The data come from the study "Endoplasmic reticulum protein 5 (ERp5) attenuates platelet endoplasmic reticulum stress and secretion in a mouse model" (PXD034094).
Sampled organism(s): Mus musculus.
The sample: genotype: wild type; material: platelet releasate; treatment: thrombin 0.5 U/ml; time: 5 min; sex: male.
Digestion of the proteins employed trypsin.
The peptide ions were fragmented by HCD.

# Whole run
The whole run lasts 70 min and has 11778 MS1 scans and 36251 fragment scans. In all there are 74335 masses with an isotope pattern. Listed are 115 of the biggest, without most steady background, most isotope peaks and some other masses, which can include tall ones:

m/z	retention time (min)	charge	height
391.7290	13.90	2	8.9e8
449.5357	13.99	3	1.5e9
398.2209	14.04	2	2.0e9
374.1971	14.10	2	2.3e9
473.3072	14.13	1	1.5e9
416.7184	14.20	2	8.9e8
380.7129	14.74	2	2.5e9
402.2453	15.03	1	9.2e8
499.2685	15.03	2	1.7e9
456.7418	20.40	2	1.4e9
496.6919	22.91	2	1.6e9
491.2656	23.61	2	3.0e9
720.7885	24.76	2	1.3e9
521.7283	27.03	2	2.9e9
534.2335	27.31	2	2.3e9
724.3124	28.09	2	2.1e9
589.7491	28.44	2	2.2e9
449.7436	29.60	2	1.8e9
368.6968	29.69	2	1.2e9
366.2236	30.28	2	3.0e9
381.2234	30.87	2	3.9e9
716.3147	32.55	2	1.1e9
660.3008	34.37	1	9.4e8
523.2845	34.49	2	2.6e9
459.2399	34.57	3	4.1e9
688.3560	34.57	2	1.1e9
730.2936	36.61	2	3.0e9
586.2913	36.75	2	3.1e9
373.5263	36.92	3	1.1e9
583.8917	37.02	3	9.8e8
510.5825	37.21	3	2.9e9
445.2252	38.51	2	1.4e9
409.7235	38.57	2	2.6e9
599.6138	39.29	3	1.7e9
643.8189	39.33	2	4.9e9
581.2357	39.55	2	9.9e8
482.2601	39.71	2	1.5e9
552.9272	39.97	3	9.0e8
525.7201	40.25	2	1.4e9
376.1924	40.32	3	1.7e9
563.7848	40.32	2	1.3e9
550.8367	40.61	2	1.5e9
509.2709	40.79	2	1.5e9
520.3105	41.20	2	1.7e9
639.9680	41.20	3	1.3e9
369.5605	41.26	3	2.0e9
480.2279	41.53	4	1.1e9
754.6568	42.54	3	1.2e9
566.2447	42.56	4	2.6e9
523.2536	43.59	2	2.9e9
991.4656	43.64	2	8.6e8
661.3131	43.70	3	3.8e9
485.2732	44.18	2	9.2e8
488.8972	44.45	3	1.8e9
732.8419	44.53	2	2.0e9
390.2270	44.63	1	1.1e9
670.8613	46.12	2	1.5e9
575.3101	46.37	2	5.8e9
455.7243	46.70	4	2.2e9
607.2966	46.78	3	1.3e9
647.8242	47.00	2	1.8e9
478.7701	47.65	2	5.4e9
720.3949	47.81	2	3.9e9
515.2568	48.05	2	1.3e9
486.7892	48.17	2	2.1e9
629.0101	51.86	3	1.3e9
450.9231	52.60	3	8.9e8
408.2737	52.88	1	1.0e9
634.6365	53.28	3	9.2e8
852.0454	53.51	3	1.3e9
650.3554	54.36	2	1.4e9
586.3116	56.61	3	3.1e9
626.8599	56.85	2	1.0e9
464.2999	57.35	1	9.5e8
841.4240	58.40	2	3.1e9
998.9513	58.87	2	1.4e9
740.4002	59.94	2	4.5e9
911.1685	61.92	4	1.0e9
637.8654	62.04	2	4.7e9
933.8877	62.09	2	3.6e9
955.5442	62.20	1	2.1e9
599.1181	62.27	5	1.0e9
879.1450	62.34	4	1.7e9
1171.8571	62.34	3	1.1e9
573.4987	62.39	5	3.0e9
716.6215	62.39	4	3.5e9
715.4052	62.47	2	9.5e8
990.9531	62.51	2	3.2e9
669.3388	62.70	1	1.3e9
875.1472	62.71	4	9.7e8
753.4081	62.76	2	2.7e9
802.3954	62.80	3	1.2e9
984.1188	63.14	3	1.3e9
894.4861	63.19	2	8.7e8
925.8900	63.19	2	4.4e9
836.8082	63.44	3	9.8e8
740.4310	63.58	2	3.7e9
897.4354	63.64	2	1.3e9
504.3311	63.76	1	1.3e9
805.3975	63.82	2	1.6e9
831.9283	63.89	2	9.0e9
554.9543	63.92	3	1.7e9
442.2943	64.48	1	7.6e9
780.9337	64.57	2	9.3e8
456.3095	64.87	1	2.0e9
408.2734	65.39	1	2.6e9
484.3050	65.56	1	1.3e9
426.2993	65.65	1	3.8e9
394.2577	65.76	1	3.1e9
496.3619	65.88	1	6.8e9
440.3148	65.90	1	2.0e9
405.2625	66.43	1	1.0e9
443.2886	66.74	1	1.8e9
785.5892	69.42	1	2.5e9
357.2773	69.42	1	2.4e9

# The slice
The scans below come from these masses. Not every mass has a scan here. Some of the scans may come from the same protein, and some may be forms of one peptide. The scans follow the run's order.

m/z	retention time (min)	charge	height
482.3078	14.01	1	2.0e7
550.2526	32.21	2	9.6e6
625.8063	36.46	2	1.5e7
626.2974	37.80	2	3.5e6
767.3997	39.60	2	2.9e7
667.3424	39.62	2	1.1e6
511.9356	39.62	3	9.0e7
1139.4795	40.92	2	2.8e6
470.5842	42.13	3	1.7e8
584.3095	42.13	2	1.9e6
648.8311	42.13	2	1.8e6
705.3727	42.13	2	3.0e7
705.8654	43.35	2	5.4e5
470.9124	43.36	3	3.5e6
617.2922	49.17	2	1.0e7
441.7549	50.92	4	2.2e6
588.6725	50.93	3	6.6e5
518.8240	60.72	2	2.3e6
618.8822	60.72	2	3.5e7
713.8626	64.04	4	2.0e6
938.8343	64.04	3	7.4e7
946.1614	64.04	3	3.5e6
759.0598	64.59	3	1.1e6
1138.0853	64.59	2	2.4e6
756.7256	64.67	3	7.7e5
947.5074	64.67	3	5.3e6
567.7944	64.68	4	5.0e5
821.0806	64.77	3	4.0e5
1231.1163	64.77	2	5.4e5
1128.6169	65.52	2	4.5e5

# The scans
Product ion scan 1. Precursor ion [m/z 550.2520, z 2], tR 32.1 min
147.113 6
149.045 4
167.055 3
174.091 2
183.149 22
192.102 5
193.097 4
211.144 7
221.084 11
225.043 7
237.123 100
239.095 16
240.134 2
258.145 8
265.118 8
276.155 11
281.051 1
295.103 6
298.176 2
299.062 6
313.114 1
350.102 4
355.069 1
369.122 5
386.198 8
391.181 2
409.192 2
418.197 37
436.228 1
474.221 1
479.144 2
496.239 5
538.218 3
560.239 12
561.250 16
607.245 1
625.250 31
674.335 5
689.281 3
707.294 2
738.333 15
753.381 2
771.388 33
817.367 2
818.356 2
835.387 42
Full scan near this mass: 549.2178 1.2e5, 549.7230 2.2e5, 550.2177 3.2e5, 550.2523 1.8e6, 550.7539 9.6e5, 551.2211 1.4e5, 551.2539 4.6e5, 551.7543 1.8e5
ID: TYPISM(ox)DEK
Confidence in the match: 99%
Other possibilities: n/a
Protein: Apolipoprotein C-II (Apoc2, Q05020)
Ions assigned: y1 at 147.113; int. PI-CO at 183.149; int. PI at 211.144; a2 at 237.123; y2-H2O at 258.145; b2 at 265.118; y2 at 276.155; int. PIS at 298.176; int. SM(ox)D at 350.102; y7-CH4SO++ at 386.198; y3 at 391.181; y7-H2O++ at 409.192; y7++ at 418.197; y4-CH4SO at 474.221; int. SM(ox)DE at 479.144; y4 at 538.218; int. PISM(ox)D at 560.239; y5-CH4SO at 561.250; y5-H2O at 607.245; y5 at 625.250; y6-CH4SO at 674.335; int. PISM(ox)DE at 689.281; y6 at 738.333; y7-CH4SO at 771.388; y7-NH3 at 818.356; y7 at 835.387

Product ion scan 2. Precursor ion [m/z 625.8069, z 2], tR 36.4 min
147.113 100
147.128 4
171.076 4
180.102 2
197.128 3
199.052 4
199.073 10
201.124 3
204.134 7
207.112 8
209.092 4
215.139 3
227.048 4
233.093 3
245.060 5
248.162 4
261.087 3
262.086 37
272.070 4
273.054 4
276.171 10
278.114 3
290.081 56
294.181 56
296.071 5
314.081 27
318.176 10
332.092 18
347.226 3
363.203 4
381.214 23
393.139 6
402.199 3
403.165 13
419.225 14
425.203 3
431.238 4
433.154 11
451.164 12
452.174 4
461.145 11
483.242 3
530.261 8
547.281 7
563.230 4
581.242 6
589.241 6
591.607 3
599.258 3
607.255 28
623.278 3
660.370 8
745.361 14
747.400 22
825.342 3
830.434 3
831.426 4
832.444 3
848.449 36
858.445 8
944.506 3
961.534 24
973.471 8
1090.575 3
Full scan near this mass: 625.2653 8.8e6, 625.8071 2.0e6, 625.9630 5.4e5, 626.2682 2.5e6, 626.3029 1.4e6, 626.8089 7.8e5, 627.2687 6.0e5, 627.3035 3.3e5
ID: C(cam)ELTSLQTNGK
Confidence in the match: 99%
Other possibilities: n/a
Protein: Platelet glycoprotein Ib alpha chain (Gp1ba, O35930)
Ions assigned: y1 at 147.113; int. LT-H2O at 197.128; int. SL at 201.124; y2 at 204.134; int. LT at 215.139; a2 at 262.086; b2-H2O at 272.070; b2 at 290.081; y3 at 318.176; y4-NH3 at 402.199; b3 at 403.165; y4 at 419.225; y5-NH3 at 530.261; y5 at 547.281; y6 at 660.370; y7 at 747.400; y8-H2O at 830.434; y8-NH3 at 831.426; y8 at 848.449; y9-NH3 at 944.506; y9 at 961.534; y10 at 1090.575

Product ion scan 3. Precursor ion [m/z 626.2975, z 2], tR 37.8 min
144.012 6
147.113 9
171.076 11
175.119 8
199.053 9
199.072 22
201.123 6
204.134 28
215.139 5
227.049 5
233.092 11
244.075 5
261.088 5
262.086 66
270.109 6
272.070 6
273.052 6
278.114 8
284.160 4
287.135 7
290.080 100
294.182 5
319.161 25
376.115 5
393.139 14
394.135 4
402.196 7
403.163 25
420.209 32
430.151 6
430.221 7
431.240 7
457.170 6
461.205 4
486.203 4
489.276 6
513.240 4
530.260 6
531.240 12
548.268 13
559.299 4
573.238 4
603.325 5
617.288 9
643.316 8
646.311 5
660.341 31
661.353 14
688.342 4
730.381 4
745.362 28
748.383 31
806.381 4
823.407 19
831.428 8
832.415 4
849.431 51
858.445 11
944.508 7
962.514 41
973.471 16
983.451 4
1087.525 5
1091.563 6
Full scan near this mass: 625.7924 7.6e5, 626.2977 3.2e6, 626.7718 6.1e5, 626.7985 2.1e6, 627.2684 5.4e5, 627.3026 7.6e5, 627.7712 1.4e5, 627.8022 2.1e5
Against scan 2, this peptide measures about 0.98 Da heavier. Recurring here: scan 2's b2, b3, y1 and y2. Moved by the same mass: scan 2's y3 to 319.161, y4 to 420.209, y5 to 548.268, y6 to 661.353, y7 to 748.383.
ID: C(cam)ELTSLQTN(deam)GK
Confidence in the match: 99%
Other possibilities: n/a
Protein: Platelet glycoprotein Ib alpha chain (Gp1ba, O35930)
Ions assigned: y1 at 147.113; int. SL at 201.123; y2 at 204.134; int. LT at 215.139; a2 at 262.086; b2-H2O at 272.070; b2 at 290.080; y3 at 319.161; y4-H2O at 402.196; b3 at 403.163; y4 at 420.209; b4-H2O at 486.203; y5-H2O at 530.260; y5-NH3 at 531.240; y5 at 548.268; b5-H2O at 573.238; parent-H2O++ at 617.288; y6 at 661.353; y7 at 748.383; y8-H2O at 831.428; y8 at 849.431; y9-H2O at 944.508; y9 at 962.514; y10 at 1091.563

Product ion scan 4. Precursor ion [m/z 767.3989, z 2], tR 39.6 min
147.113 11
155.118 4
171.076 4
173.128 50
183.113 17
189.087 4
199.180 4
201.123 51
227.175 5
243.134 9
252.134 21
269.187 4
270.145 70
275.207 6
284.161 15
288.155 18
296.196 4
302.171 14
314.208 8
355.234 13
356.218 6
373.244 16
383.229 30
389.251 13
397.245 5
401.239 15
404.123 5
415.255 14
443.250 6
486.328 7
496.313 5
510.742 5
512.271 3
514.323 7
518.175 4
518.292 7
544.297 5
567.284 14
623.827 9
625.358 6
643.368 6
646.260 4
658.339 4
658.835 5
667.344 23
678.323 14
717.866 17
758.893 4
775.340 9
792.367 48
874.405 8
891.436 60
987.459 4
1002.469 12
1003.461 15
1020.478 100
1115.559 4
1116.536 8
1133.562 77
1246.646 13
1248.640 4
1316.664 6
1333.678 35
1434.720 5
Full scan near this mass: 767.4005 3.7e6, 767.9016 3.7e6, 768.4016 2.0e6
ID: VTSLLEVNC(cam)ENKK
Confidence in the match: 99%
Other possibilities: n/a
Protein: Platelet glycoprotein Ib alpha chain (Gp1ba, O35930)
Ions assigned: y1 at 147.113; int. TS-H2O at 171.076; a2 at 173.128; b2-H2O at 183.113; int. TS at 189.087; int. LL-CO at 199.180; b2 at 201.123; int. LL at 227.175; int. LE at 243.134; b3-H2O at 270.145; y2 at 275.207; int. TSL-H2O at 284.161; b3 at 288.155; int. SLL-H2O at 296.196; int. TSL at 302.171; int. SLL at 314.208; int. LLE at 356.218; a4 at 373.244; b4-H2O at 383.229; y3 at 389.251; b4 at 401.239; int. NC(cam)E at 404.123; int. TSLL at 415.255; int. SLLE at 443.250; a5 at 486.328; b5-H2O at 496.313; y8++ at 510.742; b5 at 514.323; y4 at 518.292; y9++ at 567.284; y10++ at 623.827; b6-H2O at 625.358; b6 at 643.368; y11-H2O++ at 658.339; y11-NH3++ at 658.835; y11++ at 667.344; y5 at 678.323; y12++ at 717.866; parent-NH3++ at 758.893; y6-NH3 at 775.340; y6 at 792.367; y7-NH3 at 874.405; y7 at 891.436; y8-H2O at 1002.469; y8 at 1020.478; y9-H2O at 1115.559; y9-NH3 at 1116.536; y9 at 1133.562; y10 at 1246.646; y11 at 1333.678; y12 at 1434.720

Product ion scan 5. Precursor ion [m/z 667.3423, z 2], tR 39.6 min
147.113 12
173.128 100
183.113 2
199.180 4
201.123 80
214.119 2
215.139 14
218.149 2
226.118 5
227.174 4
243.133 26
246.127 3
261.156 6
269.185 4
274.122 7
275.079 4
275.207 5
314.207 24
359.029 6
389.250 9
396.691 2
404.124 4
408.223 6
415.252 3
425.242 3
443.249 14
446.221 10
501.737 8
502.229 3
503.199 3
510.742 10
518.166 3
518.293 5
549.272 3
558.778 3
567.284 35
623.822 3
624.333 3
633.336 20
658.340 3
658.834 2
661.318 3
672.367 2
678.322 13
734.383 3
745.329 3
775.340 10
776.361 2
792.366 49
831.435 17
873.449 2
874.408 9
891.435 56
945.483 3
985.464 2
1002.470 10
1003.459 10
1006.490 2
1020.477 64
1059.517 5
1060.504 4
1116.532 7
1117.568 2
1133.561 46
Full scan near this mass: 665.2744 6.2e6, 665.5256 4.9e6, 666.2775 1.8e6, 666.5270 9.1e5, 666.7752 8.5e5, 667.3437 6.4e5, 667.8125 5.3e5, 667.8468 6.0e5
Relative to scan 4, this peptide measures about 200.11 Da lighter. The two peak together, so the shorter may have broken off the longer in the ion source. The peaks in common include that scan's y5, y6, y7, y8, y8++, y9, y9++ and y10++. Moved by the same mass: that scan's b4 to 201.123 (b2 here), b5 to 314.207 (b3 here), b6 to 443.249 (b4 here).
ID: SLLEVNC(cam)ENKK
Confidence in the match: 99%
Other possibilities: n/a
Protein: Platelet glycoprotein Ib alpha chain (Gp1ba, O35930)
Ions assigned: y1 at 147.113; a2 at 173.128; b2-H2O at 183.113; int. LL-CO at 199.180; b2 at 201.123; int. VN at 214.119; int. LE-CO at 215.139; int. LL at 227.174; int. LE at 243.133; int. NC(cam) at 275.079; y2 at 275.207; b3 at 314.207; y3 at 389.250; y6++ at 396.691; int. NC(cam)E at 404.124; a4 at 415.252; b4-H2O at 425.242; b4 at 443.249; y7++ at 446.221; y8-H2O++ at 501.737; y8-NH3++ at 502.229; y8++ at 510.742; int. NC(cam)EN at 518.166; y4 at 518.293; y9++ at 567.284; y10++ at 623.822; parent-H2O++ at 658.340; parent-NH3++ at 658.834; y5 at 678.322; y6-NH3 at 775.340; y6 at 792.366; y7-NH3 at 874.408; y7 at 891.435; y8-H2O at 1002.470; y8-NH3 at 1003.459; y8 at 1020.477; y9-NH3 at 1116.532; y9 at 1133.561

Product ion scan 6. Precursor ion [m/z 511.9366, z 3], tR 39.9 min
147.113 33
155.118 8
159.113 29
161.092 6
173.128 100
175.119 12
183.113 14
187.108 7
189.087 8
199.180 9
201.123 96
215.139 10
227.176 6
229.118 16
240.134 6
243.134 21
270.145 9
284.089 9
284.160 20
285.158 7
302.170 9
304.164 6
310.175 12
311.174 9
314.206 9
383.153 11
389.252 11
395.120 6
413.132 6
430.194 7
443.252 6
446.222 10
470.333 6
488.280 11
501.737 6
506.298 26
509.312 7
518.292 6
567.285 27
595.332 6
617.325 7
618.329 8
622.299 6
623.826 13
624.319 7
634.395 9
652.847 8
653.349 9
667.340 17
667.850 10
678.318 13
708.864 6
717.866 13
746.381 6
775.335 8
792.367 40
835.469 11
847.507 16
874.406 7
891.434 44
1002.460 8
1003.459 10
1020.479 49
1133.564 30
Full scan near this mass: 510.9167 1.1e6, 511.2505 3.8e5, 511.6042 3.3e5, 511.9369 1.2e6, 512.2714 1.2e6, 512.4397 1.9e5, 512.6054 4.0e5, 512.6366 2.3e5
Same neutral mass as scan 4, at another charge and at about the same time. Recurring here: that scan's y6, y7, y8, y9, y9++, y10++, y11++ and y12++.
ID: VTSLLEVNC(cam)ENKK
Confidence in the match: 99%
Other possibilities: n/a
Protein: Platelet glycoprotein Ib alpha chain (Gp1ba, O35930)
Ions assigned: y1 at 147.113; int. TS-CO at 161.092; a2 at 173.128; b2-H2O at 183.113; int. TS at 189.087; int. LL-CO at 199.180; b2 at 201.123; int. LE-CO at 215.139; int. LL at 227.176; int. EV at 229.118; int. LE at 243.134; b3-H2O at 270.145; int. TSL-H2O at 284.160; int. TSL at 302.170; int. SLL at 314.206; y3 at 389.252; int. SLLE at 443.252; y7++ at 446.222; y8-H2O++ at 501.737; y4 at 518.292; y9++ at 567.285; y10++ at 623.826; y11++ at 667.340; y5 at 678.318; y12-H2O++ at 708.864; y12++ at 717.866; y6-NH3 at 775.335; y6 at 792.367; y7-NH3 at 874.406; y7 at 891.434; y8-H2O at 1002.460; y8-NH3 at 1003.459; y8 at 1020.479; y9 at 1133.564

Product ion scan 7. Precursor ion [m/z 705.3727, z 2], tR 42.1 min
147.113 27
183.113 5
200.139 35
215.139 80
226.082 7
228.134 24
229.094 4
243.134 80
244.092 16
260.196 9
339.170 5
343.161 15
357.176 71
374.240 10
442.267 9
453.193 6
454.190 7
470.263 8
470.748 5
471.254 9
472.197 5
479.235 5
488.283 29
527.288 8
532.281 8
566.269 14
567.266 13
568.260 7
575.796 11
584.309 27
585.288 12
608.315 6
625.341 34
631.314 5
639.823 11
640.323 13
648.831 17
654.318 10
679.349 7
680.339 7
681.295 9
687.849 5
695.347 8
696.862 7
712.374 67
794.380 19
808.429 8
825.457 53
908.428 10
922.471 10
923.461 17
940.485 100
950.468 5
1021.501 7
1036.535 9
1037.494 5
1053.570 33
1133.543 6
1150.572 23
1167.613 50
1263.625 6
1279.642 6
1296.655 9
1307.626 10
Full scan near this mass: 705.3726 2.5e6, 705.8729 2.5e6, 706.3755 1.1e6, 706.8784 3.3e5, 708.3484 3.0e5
ID: LENLDLSHNNLK
Confidence in the match: 99%
Other possibilities: n/a
Protein: Platelet glycoprotein Ib alpha chain (Gp1ba, O35930)
Ions assigned: y1 at 147.113; int. NL-CO at 200.139; a2 at 215.139; int. EN-H2O at 226.082; int. NL at 228.134; int. NN at 229.094; b2 at 243.134; int. EN at 244.092; y2 at 260.196; b3-H2O at 339.170; int. NLD at 343.161; b3 at 357.176; y3 at 374.240; a4 at 442.267; b4 at 470.263; y8++ at 470.748; y4-NH3 at 471.254; int. HNNL at 479.235; y4 at 488.283; y9++ at 527.288; b10-NH3++ at 567.266; b5-NH3 at 568.260; y10-NH3++ at 575.796; y10++ at 584.309; b5 at 585.288; y5-NH3 at 608.315; y5 at 625.341; y11-H2O++ at 639.823; y11-NH3++ at 640.323; y11++ at 648.831; y6-NH3 at 695.347; parent-NH3++ at 696.862; y6 at 712.374; y7-NH3 at 808.429; y7 at 825.457; b8 at 922.471; y8-NH3 at 923.461; y8 at 940.485; y9-NH3 at 1036.535; y9 at 1053.570; y10 at 1167.613; b11 at 1263.625; y11 at 1296.655

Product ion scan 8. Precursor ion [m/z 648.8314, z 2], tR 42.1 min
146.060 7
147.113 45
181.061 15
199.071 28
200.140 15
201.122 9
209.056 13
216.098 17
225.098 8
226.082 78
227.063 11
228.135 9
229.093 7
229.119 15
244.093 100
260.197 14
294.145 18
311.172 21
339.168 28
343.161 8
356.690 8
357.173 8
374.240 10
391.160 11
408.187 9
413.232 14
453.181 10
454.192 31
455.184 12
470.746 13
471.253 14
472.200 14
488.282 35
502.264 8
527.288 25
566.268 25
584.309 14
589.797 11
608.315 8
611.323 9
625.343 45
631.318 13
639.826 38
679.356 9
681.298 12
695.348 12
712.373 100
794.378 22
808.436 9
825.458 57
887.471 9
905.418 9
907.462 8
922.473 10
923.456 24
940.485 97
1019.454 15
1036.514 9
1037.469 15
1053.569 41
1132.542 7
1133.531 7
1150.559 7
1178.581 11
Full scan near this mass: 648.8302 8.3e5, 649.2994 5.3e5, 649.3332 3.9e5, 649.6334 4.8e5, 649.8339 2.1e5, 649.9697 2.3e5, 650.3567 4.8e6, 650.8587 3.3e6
Against scan 7, the neutral mass is about 113.08 Da lighter. The two peak together, so the shorter may have broken off the longer in the ion source. Shared peaks include that scan's y5, y6, y7, y8, y8++, y9, y9++ and y10++. Moved by the same mass: scan 7's b3 to 244.093 (b2 here), b4 to 357.173 (b3 here), b5 to 472.200 (b4 here), b11 to 1150.559 (b10 here).
ID: ENLDLSHNNLK
Confidence in the match: 99%
Other possibilities: n/a
Protein: Platelet glycoprotein Ib alpha chain (Gp1ba, O35930)
Ions assigned: y1 at 147.113; int. NL-CO at 200.140; int. LS at 201.122; a2 at 216.098; int. SH at 225.098; b2-H2O at 226.082; b2-NH3 at 227.063; int. NL at 228.135; int. NN at 229.093; int. LD at 229.119; b2 at 244.093; y2 at 260.197; b3-H2O at 339.168; int. NLD at 343.161; y6++ at 356.690; b3 at 357.173; y3 at 374.240; y7++ at 413.232; int. SHNN at 453.181; b4-H2O at 454.192; y8++ at 470.746; y4-NH3 at 471.253; b4 at 472.200; y4 at 488.282; y9++ at 527.288; y10++ at 584.309; y5-NH3 at 608.315; y5 at 625.343; parent-H2O++ at 639.826; y6-NH3 at 695.348; y6 at 712.373; y7-NH3 at 808.436; y7 at 825.458; b8-H2O at 905.418; y8-H2O at 922.473; y8-NH3 at 923.456; y8 at 940.485; b9-H2O at 1019.454; b9 at 1037.469; y9 at 1053.569; b10-H2O at 1132.542; b10-NH3 at 1133.531; b10 at 1150.559

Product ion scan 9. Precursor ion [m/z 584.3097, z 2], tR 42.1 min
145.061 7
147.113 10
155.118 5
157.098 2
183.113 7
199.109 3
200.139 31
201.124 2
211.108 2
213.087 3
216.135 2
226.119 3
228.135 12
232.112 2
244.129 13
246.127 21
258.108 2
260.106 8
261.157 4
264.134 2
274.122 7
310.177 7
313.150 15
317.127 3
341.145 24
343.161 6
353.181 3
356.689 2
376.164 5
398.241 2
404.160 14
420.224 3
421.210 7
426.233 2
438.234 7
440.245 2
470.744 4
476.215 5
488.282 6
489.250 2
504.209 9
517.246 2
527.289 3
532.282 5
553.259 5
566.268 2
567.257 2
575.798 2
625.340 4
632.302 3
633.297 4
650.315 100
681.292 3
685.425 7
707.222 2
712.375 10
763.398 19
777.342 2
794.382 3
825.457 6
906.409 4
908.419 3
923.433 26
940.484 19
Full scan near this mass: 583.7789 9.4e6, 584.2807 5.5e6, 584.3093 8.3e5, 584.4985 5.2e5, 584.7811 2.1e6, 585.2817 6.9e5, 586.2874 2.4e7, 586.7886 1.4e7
Against scan 8, the neutral mass is about 129.04 Da lighter. The two peak together, so the shorter may have broken off the longer in the ion source. Recurring here: scan 8's y4, y5, y6, y6++, y7, y8, y8++ and y9++. Moved by the same mass: that scan's b3 to 228.135 (b2 here), b4 to 343.161 (b3 here), b9 to 908.419 (b8 here).
ID: NLDLSHNNLK
Confidence in the match: 99%
Other possibilities: n/a
Protein: Platelet glycoprotein Ib alpha chain (Gp1ba, O35930)
Ions assigned: y1 at 147.113; a2 at 200.139; b2-NH3 at 211.108; b2 at 228.135; b3 at 343.161; y6++ at 356.689; b4-H2O at 438.234; y8++ at 470.744; y4 at 488.282; y9++ at 527.289; parent-NH3++ at 575.798; y5 at 625.340; y6 at 712.375; b7-NH3 at 777.342; b7 at 794.382; y7 at 825.457; b8 at 908.419; y8 at 940.484

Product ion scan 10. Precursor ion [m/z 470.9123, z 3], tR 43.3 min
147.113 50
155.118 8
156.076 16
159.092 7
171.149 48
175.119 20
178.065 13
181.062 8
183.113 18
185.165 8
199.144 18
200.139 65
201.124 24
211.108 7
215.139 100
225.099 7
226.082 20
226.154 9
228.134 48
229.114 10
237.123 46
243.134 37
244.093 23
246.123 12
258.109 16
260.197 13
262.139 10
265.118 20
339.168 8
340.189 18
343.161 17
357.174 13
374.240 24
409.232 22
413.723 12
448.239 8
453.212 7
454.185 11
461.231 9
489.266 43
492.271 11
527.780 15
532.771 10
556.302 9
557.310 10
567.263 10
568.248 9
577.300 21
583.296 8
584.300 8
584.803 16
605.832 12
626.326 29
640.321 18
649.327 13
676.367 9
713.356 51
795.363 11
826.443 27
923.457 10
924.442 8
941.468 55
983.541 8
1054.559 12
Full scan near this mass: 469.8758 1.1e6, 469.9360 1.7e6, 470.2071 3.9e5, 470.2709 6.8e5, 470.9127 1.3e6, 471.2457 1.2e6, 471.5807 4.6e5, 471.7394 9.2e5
Against scan 7, the neutral mass is about 0.98 Da heavier. Shared peaks include scan 7's b2, b3, y1, y2 and y3. Moved by the same mass: scan 7's y4 to 489.266, y5 to 626.326, y6 to 713.356, y7 to 826.443, y8 to 941.468.
ID: LENLDLSHN(deam)NLK
Confidence in the match: 90%
Other possibilities: LENLDLSHNN(deam)LK, probability 5%
The fragments leave the site open.
Protein: Platelet glycoprotein Ib alpha chain (Gp1ba, O35930)
Ions assigned (best match): y1 at 147.113; int. LS-H2O at 183.113; int. NL-CO at 200.139; int. LS at 201.124; a2 at 215.139; int. SH at 225.099; int. EN-H2O at 226.082; int. NL at 228.134; b2 at 243.134; int. EN at 244.093; y2 at 260.197; b3-H2O at 339.168; int. NLD at 343.161; b3 at 357.174; y3 at 374.240; y7++ at 413.723; int. DLSH at 453.212; y4 at 489.266; y9++ at 527.780; b10-H2O++ at 567.263; y10++ at 584.803; y5 at 626.326; y11-H2O++ at 640.321; y11++ at 649.327; y6 at 713.356; y7 at 826.443; y8-H2O at 923.457; y8-NH3 at 924.442; y8 at 941.468; y9 at 1054.559

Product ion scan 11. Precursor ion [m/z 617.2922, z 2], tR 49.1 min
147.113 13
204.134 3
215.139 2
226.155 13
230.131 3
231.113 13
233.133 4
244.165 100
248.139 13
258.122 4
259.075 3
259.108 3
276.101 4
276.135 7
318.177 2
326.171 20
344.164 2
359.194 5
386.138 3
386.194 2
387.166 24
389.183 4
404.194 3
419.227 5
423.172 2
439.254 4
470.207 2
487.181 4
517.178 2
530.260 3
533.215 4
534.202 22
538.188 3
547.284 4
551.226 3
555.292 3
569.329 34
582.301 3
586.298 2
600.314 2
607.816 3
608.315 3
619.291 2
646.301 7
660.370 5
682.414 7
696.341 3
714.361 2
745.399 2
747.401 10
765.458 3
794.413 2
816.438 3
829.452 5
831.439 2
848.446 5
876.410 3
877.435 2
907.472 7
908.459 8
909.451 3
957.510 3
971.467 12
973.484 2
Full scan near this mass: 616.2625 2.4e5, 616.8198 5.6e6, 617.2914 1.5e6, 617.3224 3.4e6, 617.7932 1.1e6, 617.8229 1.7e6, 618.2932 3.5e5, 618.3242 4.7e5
ID: C(pyrocam)ELTSLQTNGK
Confidence in the match: 40%
Other possibilities: n/a
Protein: Platelet glycoprotein Ib alpha chain (Gp1ba, O35930), if the peptide is right
Ions assigned: y1 at 147.113; y2 at 204.134; y3 at 318.177; b3 at 386.138; y4 at 419.227; b4 at 487.181; y5-NH3 at 530.260; y5 at 547.284; y6 at 660.370; y7 at 747.401; y8 at 848.446

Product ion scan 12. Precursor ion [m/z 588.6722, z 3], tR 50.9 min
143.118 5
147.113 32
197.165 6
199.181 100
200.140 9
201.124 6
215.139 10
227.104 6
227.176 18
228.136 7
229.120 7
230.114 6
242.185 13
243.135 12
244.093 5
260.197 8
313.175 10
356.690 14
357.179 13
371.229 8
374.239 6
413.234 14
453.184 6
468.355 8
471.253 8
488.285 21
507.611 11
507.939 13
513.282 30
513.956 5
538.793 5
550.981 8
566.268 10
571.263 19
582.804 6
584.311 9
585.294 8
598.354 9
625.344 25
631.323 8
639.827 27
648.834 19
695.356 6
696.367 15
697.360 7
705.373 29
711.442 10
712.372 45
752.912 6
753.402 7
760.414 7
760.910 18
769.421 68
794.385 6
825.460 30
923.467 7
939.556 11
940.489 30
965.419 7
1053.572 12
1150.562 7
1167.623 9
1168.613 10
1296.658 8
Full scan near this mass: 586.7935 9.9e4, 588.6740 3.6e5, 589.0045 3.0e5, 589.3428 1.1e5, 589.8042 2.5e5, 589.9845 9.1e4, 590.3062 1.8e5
Relative to scan 7, this peptide measures about 354.26 Da heavier. Shared peaks include that scan's y6, y7, y8, y9, y10, y10++, y11 and y11++. Moved by the same mass: that scan's b3 to 711.442 (b6 here), b5 to 939.556 (b8 here).
ID: LIKLENLDLSHNNLK
Confidence in the match: 99%
Other possibilities: n/a
Protein: Platelet glycoprotein Ib alpha chain (Gp1ba, O35930)
Ions assigned: y1 at 147.113; a2 at 199.181; int. NL-CO at 200.140; int. LS at 201.124; int. LE-CO at 215.139; b2 at 227.176; int. NL at 228.136; int. LD at 229.120; y2-H2O at 242.185; int. LE at 243.135; int. EN at 244.093; y2 at 260.197; y5++ at 313.175; y6++ at 356.690; int. LEN at 357.179; int. KLE at 371.229; y3 at 374.239; y7++ at 413.234; int. SHNN at 453.184; b4 at 468.355; y4-NH3 at 471.253; y4 at 488.285; y13+++ at 513.282; y14+++ at 550.981; y10++ at 584.311; y5 at 625.344; y11-H2O++ at 639.827; y11++ at 648.834; y6-NH3 at 695.356; y12-H2O++ at 696.367; y12++ at 705.373; b6 at 711.442; y6 at 712.372; b13++ at 752.912; y13-H2O++ at 760.414; y13-NH3++ at 760.910; y13++ at 769.421; y7 at 825.460; y8-NH3 at 923.467; b8 at 939.556; y8 at 940.489; y9 at 1053.572; y10 at 1167.623; y11 at 1296.658

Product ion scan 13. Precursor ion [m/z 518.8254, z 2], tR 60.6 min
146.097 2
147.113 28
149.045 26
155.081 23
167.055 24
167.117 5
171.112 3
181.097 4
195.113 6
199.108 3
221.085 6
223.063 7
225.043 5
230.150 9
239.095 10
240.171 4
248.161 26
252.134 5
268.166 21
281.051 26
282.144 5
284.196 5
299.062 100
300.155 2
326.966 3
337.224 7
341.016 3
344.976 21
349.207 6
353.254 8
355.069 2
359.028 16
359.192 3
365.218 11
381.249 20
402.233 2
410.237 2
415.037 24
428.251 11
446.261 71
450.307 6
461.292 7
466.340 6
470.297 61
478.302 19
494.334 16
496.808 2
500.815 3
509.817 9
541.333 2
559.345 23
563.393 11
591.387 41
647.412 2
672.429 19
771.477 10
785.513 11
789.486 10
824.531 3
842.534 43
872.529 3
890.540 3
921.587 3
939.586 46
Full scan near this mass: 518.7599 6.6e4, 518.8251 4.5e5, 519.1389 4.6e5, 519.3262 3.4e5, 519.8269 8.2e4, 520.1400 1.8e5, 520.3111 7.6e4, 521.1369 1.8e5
ID: PPGLLLPTTK
Confidence in the match: 99%
Other possibilities: n/a
Protein: Platelet glycoprotein Ib alpha chain (Gp1ba, O35930)
Ions assigned: y1 at 147.113; int. PG at 155.081; a2 at 167.117; int. GL at 171.112; int. PT-H2O at 181.097; b2 at 195.113; int. PT at 199.108; y2-H2O at 230.150; y2 at 248.161; b3 at 252.134; int. PGL at 268.166; int. PTT-H2O at 282.144; int. GLL at 284.196; int. PTT at 300.155; a4 at 337.224; y3 at 349.207; b4 at 365.218; int. PGLL at 381.249; y4-H2O at 428.251; y4 at 446.261; a5 at 450.307; y9-H2O++ at 461.292; y9++ at 470.297; b5 at 478.302; int. PGLLL at 494.334; parent-H2O++ at 509.817; y5-H2O at 541.333; y5 at 559.345; a6 at 563.393; b6 at 591.387; y6 at 672.429; b8-H2O at 771.477; y7 at 785.513; b8 at 789.486; y8-H2O at 824.531; y8 at 842.534; b9-H2O at 872.529; b9 at 890.540; y9 at 939.586

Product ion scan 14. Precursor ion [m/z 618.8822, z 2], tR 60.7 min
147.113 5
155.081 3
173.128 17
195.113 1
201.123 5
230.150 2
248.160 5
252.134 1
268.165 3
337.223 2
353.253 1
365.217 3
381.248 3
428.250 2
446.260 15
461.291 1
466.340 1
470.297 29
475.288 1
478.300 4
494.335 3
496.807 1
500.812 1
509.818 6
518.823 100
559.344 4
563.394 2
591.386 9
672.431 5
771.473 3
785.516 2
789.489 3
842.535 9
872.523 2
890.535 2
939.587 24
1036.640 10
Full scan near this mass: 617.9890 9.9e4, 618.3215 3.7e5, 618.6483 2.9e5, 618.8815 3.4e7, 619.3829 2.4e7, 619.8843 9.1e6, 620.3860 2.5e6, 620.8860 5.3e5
Against scan 13, this peptide measures about 200.11 Da heavier. The two peak together, so the shorter may have broken off the longer in the ion source. Shared peaks include scan 13's y2, y4, y5, y6, y7, y8, y9 and y9++.
ID: SLPPGLLLPTTK
Confidence in the match: 99%
Other possibilities: n/a
Protein: Platelet glycoprotein Ib alpha chain (Gp1ba, O35930)
Ions assigned: y1 at 147.113; int. PG at 155.081; a2 at 173.128; int. PP at 195.113; b2 at 201.123; y2-H2O at 230.150; y2 at 248.160; int. PPG at 252.134; int. PGL at 268.165; int. LPPG at 365.217; int. PGLL at 381.248; y4-H2O at 428.250; y4 at 446.260; y9-H2O++ at 461.291; y9++ at 470.297; int. PPGLL at 478.300; int. PGLLL at 494.335; y10-H2O++ at 509.818; y10++ at 518.823; y5 at 559.344; int. PPGLLL at 591.386; y6 at 672.431; y7 at 785.516; y8 at 842.535; y9 at 939.587; y10 at 1036.640

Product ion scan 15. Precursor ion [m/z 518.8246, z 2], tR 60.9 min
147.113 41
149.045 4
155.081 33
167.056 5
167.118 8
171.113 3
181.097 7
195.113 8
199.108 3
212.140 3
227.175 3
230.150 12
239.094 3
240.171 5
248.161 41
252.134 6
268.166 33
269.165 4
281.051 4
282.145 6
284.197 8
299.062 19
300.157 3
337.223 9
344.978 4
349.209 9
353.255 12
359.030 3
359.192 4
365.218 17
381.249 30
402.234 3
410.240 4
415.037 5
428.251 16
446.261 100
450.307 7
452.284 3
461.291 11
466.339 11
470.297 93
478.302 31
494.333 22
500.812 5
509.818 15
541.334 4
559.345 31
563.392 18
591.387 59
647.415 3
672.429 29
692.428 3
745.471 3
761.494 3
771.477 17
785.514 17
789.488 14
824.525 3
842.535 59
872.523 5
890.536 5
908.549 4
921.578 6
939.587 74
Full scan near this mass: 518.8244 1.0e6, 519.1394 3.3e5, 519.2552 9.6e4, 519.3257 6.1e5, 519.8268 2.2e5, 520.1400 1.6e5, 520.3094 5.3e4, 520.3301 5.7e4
Same precursor as scan 13 and at about the same time. Shared peaks include scan 13's y3, y4, y5, y6, y7, y8, y9 and y9++.
ID: PPGLLLPTTK
Confidence in the match: 99%
Other possibilities: n/a
Protein: Platelet glycoprotein Ib alpha chain (Gp1ba, O35930)
Ions assigned: y1 at 147.113; int. PG at 155.081; a2 at 167.118; int. GL at 171.113; int. PT-H2O at 181.097; b2 at 195.113; int. PT at 199.108; int. LL at 227.175; y2-H2O at 230.150; y2 at 248.161; b3 at 252.134; int. PGL at 268.166; int. PTT-H2O at 282.145; int. GLL at 284.197; int. PTT at 300.157; a4 at 337.223; y3 at 349.209; b4 at 365.218; int. PGLL at 381.249; y4-H2O at 428.251; y4 at 446.261; a5 at 450.307; y9-H2O++ at 461.291; y9++ at 470.297; b5 at 478.302; int. PGLLL at 494.333; parent-H2O++ at 509.818; y5-H2O at 541.334; y5 at 559.345; a6 at 563.392; b6 at 591.387; y6 at 672.429; a8 at 761.494; b8-H2O at 771.477; y7 at 785.514; b8 at 789.488; y8-H2O at 824.525; y8 at 842.535; b9-H2O at 872.523; b9 at 890.536; y9-H2O at 921.578; y9 at 939.587

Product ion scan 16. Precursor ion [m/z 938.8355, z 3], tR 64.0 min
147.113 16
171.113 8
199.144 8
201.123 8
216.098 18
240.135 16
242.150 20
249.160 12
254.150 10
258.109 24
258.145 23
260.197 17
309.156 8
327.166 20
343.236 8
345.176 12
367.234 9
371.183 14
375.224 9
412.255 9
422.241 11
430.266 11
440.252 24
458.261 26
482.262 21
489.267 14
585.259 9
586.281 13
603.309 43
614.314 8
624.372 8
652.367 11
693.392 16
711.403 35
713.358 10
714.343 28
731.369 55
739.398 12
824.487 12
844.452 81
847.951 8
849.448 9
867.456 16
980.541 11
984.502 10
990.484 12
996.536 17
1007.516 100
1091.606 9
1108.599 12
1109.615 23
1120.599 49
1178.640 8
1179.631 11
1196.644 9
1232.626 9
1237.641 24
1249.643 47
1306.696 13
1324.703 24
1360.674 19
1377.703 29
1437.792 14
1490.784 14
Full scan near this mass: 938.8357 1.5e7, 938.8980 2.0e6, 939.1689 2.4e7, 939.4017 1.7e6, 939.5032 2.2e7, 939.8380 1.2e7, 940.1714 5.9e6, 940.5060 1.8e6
ID: LGSLSPGVLDGLSQLQELYLQNNDLK
Confidence in the match: 95%
Other possibilities: n/a
Protein: Platelet glycoprotein Ib alpha chain (Gp1ba, O35930)
Ions assigned: y1 at 147.113; b2 at 171.113; int. SL at 201.123; int. SQ at 216.098; b3-H2O at 240.135; int. QL at 242.150; int. PGV at 254.150; int. QE at 258.109; b3 at 258.145; y2 at 260.197; int. GSLS at 345.176; int. PGVL at 367.234; y3 at 375.224; a5 at 430.266; b5-H2O at 440.252; b5 at 458.261; int. PGVLD at 482.262; y4 at 489.267; y5-NH3 at 586.281; y5 at 603.309; b8-H2O at 693.392; b8 at 711.403; y6-H2O at 713.358; y6-NH3 at 714.343; y6 at 731.369; b9 at 824.487; y7 at 844.452; y8-NH3 at 990.484; b11 at 996.536; y8 at 1007.516; b12-H2O at 1091.606; b12 at 1109.615; y9 at 1120.599; b13-H2O at 1178.640; b13 at 1196.644; y10-NH3 at 1232.626; y10 at 1249.643; b14-H2O at 1306.696; b14 at 1324.703; y11-NH3 at 1360.674; y11 at 1377.703; b15 at 1437.792; y12 at 1490.784

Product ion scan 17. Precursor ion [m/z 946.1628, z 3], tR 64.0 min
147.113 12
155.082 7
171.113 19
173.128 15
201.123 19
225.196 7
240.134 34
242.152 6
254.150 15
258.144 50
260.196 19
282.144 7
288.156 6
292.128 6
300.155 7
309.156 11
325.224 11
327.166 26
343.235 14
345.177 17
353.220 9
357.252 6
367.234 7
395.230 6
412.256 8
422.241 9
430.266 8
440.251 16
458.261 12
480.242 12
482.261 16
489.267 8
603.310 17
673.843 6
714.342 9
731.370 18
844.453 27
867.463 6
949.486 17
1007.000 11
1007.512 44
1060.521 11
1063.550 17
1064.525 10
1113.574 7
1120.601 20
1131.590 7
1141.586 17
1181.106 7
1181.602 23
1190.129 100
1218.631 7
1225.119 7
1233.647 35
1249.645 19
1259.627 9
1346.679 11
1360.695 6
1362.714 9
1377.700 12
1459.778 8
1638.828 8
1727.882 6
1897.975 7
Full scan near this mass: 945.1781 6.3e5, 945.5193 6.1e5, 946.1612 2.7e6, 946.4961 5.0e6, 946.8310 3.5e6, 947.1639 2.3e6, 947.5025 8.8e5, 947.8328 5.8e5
ID: unidentified

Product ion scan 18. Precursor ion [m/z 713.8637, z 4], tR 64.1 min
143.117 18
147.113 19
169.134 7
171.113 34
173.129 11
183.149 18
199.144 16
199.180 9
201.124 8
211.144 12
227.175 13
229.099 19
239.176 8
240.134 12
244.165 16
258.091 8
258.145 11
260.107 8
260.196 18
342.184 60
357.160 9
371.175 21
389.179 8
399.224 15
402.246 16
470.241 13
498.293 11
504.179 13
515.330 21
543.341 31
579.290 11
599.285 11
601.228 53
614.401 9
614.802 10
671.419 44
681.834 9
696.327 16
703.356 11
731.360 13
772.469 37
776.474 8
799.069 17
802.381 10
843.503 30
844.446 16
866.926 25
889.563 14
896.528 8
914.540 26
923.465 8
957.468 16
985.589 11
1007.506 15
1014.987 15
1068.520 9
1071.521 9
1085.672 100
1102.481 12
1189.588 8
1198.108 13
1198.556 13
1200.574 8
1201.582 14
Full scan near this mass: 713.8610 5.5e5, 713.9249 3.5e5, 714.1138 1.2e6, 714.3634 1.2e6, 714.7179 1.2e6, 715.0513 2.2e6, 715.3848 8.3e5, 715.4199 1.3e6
ID: LGSLSPGVLDGLSQLQELYLQNNDLK, carrying a calcium ion in place of two protons (+37.947 Da) at an undetermined site
Confidence in the match: 40%
Other possibilities: n/a
Protein: Platelet glycoprotein Ib alpha chain (Gp1ba, O35930), if the peptide is right
Ions assigned: a2 at 143.117; y1 at 147.113; b2 at 171.113; b3-H2O at 240.134; b3 at 258.145; y2 at 260.196; y6 at 731.360; y7 at 844.446; y16++ at 957.468; y8 at 1007.506; y17++ at 1014.987; y18++ at 1071.521; y21-NH3++ at 1189.588; y21++ at 1198.108

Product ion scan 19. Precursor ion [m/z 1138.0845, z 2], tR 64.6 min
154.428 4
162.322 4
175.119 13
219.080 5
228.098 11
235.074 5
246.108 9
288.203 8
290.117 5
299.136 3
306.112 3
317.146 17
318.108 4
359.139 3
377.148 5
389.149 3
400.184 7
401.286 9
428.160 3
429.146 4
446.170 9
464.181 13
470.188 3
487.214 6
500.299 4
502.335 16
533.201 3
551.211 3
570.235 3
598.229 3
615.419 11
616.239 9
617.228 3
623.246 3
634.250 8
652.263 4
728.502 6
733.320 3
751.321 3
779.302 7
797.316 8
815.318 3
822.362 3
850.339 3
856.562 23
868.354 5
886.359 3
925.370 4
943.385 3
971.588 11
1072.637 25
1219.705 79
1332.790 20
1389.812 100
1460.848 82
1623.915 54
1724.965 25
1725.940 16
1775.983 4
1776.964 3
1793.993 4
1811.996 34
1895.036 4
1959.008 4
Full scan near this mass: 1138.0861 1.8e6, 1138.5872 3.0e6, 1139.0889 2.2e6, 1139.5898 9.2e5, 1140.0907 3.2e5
ID: SSAAM(ox)STYAGIFTDQLLTLLR
Confidence in the match: 99%
Other possibilities: n/a
Protein: Apolipoprotein C-II (Apoc2, Q05020)
Ions assigned: y1 at 175.119; int. AM(ox) at 219.080; b3-H2O at 228.098; int. M(ox)S at 235.074; b3 at 246.108; y2 at 288.203; int. AAM(ox) at 290.117; b4-H2O at 299.136; int. AM(ox)S at 306.112; b4 at 317.146; int. SAAM(ox) at 377.148; b5-CH4SO at 400.184; y3 at 401.286; b5-H2O at 446.170; b5 at 464.181; b6-CH4SO at 487.214; y4 at 502.335; b6-H2O at 533.201; b6 at 551.211; y5 at 615.419; b7-H2O at 634.250; b7 at 652.263; y6 at 728.502; b8-CH4SO at 751.321; b8-H2O at 797.316; b8 at 815.318; b9-CH4SO at 822.362; y7 at 856.562; b9-H2O at 868.354; b9 at 886.359; b10-H2O at 925.370; b10 at 943.385; y8 at 971.588; y9 at 1072.637; y10 at 1219.705; y11 at 1332.790; y12 at 1389.812; y13 at 1460.848; y14 at 1623.915; y15 at 1724.965; y16-H2O at 1793.993; y16 at 1811.996; y17-CH4SO at 1895.036

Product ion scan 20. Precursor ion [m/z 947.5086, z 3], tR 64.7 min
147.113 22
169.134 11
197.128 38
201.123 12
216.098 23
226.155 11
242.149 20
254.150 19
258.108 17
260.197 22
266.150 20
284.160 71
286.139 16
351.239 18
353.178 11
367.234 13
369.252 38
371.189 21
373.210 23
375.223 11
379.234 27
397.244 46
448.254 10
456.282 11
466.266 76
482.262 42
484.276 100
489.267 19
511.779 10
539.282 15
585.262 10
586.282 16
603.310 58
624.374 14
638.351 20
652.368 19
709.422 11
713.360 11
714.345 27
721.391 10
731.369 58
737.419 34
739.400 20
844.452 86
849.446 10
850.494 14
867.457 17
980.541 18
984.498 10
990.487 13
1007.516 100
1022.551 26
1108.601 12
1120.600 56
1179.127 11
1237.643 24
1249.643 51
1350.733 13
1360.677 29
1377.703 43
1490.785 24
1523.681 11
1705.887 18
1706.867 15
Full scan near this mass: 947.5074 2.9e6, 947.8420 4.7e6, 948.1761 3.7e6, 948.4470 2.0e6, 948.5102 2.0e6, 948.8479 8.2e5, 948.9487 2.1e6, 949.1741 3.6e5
Compared with scan 16, this peptide measures about 26.02 Da heavier. Shared peaks include that scan's y5, y6, y7, y8, y9, y10, y11 and y12. Moved by the same mass: scan 16's b2 to 197.128, b3 to 284.160, b5 to 484.276, b8 to 737.419, b11 to 1022.551.
ID: (+26)-LGSLSPGVLDGLSQLQELYLQNNDLK
Confidence in the match: 90%
Other possibilities: n/a
Protein: Platelet glycoprotein Ib alpha chain (Gp1ba, O35930)
Ions assigned: y1 at 147.113; a2 at 169.134; b2 at 197.128; int. SL at 201.123; int. SQ at 216.098; int. QL at 242.149; int. PGV at 254.150; int. QE at 258.108; y2 at 260.197; b3-H2O at 266.150; b3 at 284.160; int. LDG at 286.139; int. PGVL at 367.234; a4 at 369.252; y3 at 375.223; b4-H2O at 379.234; b4 at 397.244; a5 at 456.282; b5-H2O at 466.266; int. PGVLD at 482.262; b5 at 484.276; y4 at 489.267; int. PGVLDG at 539.282; y5-NH3 at 586.282; y5 at 603.310; b7 at 638.351; a8 at 709.422; y6-H2O at 713.360; y6-NH3 at 714.345; y6 at 731.369; b8 at 737.419; y7 at 844.452; y8-NH3 at 990.487; y8 at 1007.516; b11 at 1022.551; y9 at 1120.600; y21++ at 1179.127; y10 at 1249.643; b14 at 1350.733; y11-NH3 at 1360.677; y11 at 1377.703; y12 at 1490.785; y14 at 1705.887

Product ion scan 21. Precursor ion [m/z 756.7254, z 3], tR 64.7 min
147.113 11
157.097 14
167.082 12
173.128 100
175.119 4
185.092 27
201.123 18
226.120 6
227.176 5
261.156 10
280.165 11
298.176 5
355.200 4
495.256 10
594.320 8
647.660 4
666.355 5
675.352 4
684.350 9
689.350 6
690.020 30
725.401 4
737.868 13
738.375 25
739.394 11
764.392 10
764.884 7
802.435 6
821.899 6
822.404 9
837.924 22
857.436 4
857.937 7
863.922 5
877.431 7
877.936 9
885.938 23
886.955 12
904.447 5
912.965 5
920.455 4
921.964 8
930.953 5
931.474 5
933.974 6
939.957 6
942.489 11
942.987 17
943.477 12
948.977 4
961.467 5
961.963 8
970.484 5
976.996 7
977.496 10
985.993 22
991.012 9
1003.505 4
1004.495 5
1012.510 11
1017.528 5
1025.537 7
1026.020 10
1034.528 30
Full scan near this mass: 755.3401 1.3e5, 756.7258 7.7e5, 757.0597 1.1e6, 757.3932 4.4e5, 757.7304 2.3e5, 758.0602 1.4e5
ID: SLPSLGWALPALTTLDVSFNK with a calcium ion in place of two protons (+37.947 Da) (unlocalised)
Confidence in the match: 90%
Other possibilities: n/a
Protein: Platelet glycoprotein Ib alpha chain (Gp1ba, O35930)
Ions assigned: y1 at 147.113; int. PS-CO at 157.097; int. PS-H2O at 167.082; a2 at 173.128; int. PS at 185.092; b2 at 201.123; y2 at 261.156; b3-H2O at 280.165; b3 at 298.176; int. PSLG at 355.200; y4 at 495.256; y5 at 594.320; y19+++ at 690.020; y14++ at 764.392; y15++ at 857.436; y15++ 13C at 857.937; y16-NH3++ at 877.431; y16-NH3++ 13C at 877.936; y16++ at 885.938; y17-NH3++ at 933.974; y17++ at 942.489; y17++ 13C at 942.987; y18-H2O++ at 976.996; y18-NH3++ at 977.496; y18++ at 985.993; y19-H2O++ at 1025.537; y19-NH3++ at 1026.020; y19++ at 1034.528

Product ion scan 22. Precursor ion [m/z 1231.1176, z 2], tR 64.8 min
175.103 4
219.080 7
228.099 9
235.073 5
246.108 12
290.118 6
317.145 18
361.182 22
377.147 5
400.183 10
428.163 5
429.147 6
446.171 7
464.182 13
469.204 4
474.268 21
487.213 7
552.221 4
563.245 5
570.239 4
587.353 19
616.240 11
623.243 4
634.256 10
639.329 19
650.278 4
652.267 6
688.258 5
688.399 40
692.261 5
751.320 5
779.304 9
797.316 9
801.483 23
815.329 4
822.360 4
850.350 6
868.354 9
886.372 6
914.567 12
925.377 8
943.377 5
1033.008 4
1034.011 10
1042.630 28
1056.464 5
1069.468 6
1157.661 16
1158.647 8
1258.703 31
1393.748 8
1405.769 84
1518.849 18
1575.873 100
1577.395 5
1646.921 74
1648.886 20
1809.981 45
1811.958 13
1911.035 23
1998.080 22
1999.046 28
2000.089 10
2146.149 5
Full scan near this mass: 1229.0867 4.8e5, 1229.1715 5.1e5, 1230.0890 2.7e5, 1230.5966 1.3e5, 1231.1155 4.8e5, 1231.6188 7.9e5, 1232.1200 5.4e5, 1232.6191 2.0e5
Against scan 19, the neutral mass is about 186.07 Da heavier. Recurring here: scan 19's b3, b4, b5, b7, b8, b9 and b10. Moved by the same mass: that scan's y1 to 361.182 (y3 here), y2 to 474.268 (y4 here), y3 to 587.353 (y5 here), y4 to 688.399 (y6 here), y5 to 801.483 (y7 here).
ID: SSAAM(ox)STYAGIFTDQLLTLLRGE
Confidence in the match: 99%
Other possibilities: n/a
Protein: Apolipoprotein C-II (Apoc2, Q05020)
Ions assigned: int. AM(ox) at 219.080; b3-H2O at 228.099; int. M(ox)S at 235.073; b3 at 246.108; int. AAM(ox) at 290.118; b4 at 317.145; y3 at 361.182; int. SAAM(ox) at 377.147; b5-CH4SO at 400.183; b5-H2O at 446.171; b5 at 464.182; y4 at 474.268; b6-CH4SO at 487.213; y5 at 587.353; b7-H2O at 634.256; b7 at 652.267; y6 at 688.399; b8-H2O at 797.316; y7 at 801.483; b8 at 815.329; b9-CH4SO at 822.360; b9-H2O at 868.354; b9 at 886.372; y8 at 914.567; b10-H2O at 925.377; b10 at 943.377; y9 at 1042.630; b11 at 1056.464; y10 at 1157.661; y11 at 1258.703; y12 at 1405.769; y13 at 1518.849; y14 at 1575.873; y15 at 1646.921; y16 at 1809.981; y17 at 1911.035; y18 at 1998.080

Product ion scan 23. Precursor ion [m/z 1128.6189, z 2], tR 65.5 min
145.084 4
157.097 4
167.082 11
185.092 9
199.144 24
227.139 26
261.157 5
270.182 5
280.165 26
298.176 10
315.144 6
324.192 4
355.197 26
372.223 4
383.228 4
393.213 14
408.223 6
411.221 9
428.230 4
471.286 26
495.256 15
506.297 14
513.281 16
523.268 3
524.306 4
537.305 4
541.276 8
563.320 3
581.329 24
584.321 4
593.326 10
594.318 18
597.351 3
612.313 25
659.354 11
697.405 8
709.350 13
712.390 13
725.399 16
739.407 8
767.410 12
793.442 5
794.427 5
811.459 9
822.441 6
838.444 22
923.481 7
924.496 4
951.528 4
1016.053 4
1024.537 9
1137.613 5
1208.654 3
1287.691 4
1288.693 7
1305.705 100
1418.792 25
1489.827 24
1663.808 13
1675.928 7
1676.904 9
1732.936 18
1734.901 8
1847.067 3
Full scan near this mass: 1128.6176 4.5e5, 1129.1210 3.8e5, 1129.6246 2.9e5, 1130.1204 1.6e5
Compared with scan 21, the neutral mass is about 11.93 Da lighter. Recurring here: that scan's y2, y4 and y5.
ID: (+26)-SLPSLGWALPALTTLDVSFNK
Confidence in the match: 85%
Other possibilities: n/a
Protein: Platelet glycoprotein Ib alpha chain (Gp1ba, O35930)
Ions assigned: int. PS-CO at 157.097; int. PS-H2O at 167.082; int. PS at 185.092; a2 at 199.144; b2 at 227.139; y2 at 261.157; int. LPS-H2O at 280.165; int. LPS at 298.176; int. GWA at 315.144; b3 at 324.192; int. PSLG at 355.197; a4 at 383.228; b4-H2O at 393.213; y3 at 408.223; b4 at 411.221; int. LGWA at 428.230; y4 at 495.256; b5-H2O at 506.297; b5 at 524.306; int. PSLGW at 541.276; b6-H2O at 563.320; b6 at 581.329; y5 at 594.318; int. PSLGWA at 612.313; y6 at 709.350; b7 at 767.410; y7 at 822.441; b8 at 838.444; y8 at 923.481; b9 at 951.528; y9 at 1024.537; y10 at 1137.613; y11 at 1208.654; y12-H2O at 1287.691; y12-NH3 at 1288.693; y12 at 1305.705; y13 at 1418.792; y14 at 1489.827; y16 at 1732.936

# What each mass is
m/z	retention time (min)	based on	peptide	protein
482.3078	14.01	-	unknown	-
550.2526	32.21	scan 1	TYPISM(ox)DEK	Apoc2
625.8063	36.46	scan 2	C(cam)ELTSLQTNGK	Gp1ba
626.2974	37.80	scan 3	C(cam)ELTSLQTN(deam)GK	Gp1ba
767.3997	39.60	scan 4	VTSLLEVNC(cam)ENKK	Gp1ba
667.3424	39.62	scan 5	SLLEVNC(cam)ENKK	Gp1ba
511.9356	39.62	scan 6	VTSLLEVNC(cam)ENKK	Gp1ba
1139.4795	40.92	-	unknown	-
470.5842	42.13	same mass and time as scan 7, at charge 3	LENLDLSHNNLK	Gp1ba
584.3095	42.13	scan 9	NLDLSHNNLK	Gp1ba
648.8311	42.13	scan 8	ENLDLSHNNLK	Gp1ba
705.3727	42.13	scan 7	LENLDLSHNNLK	Gp1ba
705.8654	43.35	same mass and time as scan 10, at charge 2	LENLDLSHN(deam)NLK (site uncertain)	Gp1ba
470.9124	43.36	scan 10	LENLDLSHN(deam)NLK (site uncertain)	Gp1ba
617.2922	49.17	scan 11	C(pyrocam)ELTSLQTNGK (only a guess)	Gp1ba, if the peptide is right
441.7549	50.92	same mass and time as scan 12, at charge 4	LIKLENLDLSHNNLK	Gp1ba
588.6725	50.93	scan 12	LIKLENLDLSHNNLK	Gp1ba
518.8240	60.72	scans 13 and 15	PPGLLLPTTK	Gp1ba
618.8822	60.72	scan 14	SLPPGLLLPTTK	Gp1ba
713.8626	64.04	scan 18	LGSLSPGVLDGLSQLQELYLQNNDLK + a calcium ion in place of two protons (+37.947 Da) (site open) (only a guess)	Gp1ba, if the peptide is right
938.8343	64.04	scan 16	LGSLSPGVLDGLSQLQELYLQNNDLK	Gp1ba
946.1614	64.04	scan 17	unknown	-
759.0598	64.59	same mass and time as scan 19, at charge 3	SSAAM(ox)STYAGIFTDQLLTLLR	Apoc2
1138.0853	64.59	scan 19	SSAAM(ox)STYAGIFTDQLLTLLR	Apoc2
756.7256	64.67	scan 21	SLPSLGWALPALTTLDVSFNK plus a calcium ion in place of two protons (+37.947 Da), site not determined	Gp1ba
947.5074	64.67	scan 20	(+26)-LGSLSPGVLDGLSQLQELYLQNNDLK	Gp1ba
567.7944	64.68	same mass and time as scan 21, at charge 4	SLPSLGWALPALTTLDVSFNK with a calcium ion in place of two protons (+37.947 Da); the site is not settled	Gp1ba
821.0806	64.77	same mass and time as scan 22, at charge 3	SSAAM(ox)STYAGIFTDQLLTLLRGE	Apoc2
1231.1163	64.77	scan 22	SSAAM(ox)STYAGIFTDQLLTLLRGE	Apoc2
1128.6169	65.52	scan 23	(+26)-SLPSLGWALPALTTLDVSFNK	Gp1ba

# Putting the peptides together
- Scans 1, 19 and 22: 3 peptides of Apolipoprotein C-II (Apoc2, Q05020). These scans cover residues 59-67 and 75-97 of its 97 residues.
- Scans 2, 3, 4, 5, 6, 7, 8, 9, 10, 12, 13, 14, 15, 16, 20, 21 and 23: 11 peptides of Platelet glycoprotein Ib alpha chain (Gp1ba, O35930). These scans cover residues 25-37 and 81-165 of its 734 residues. Scans 11 and 18 may belong here too.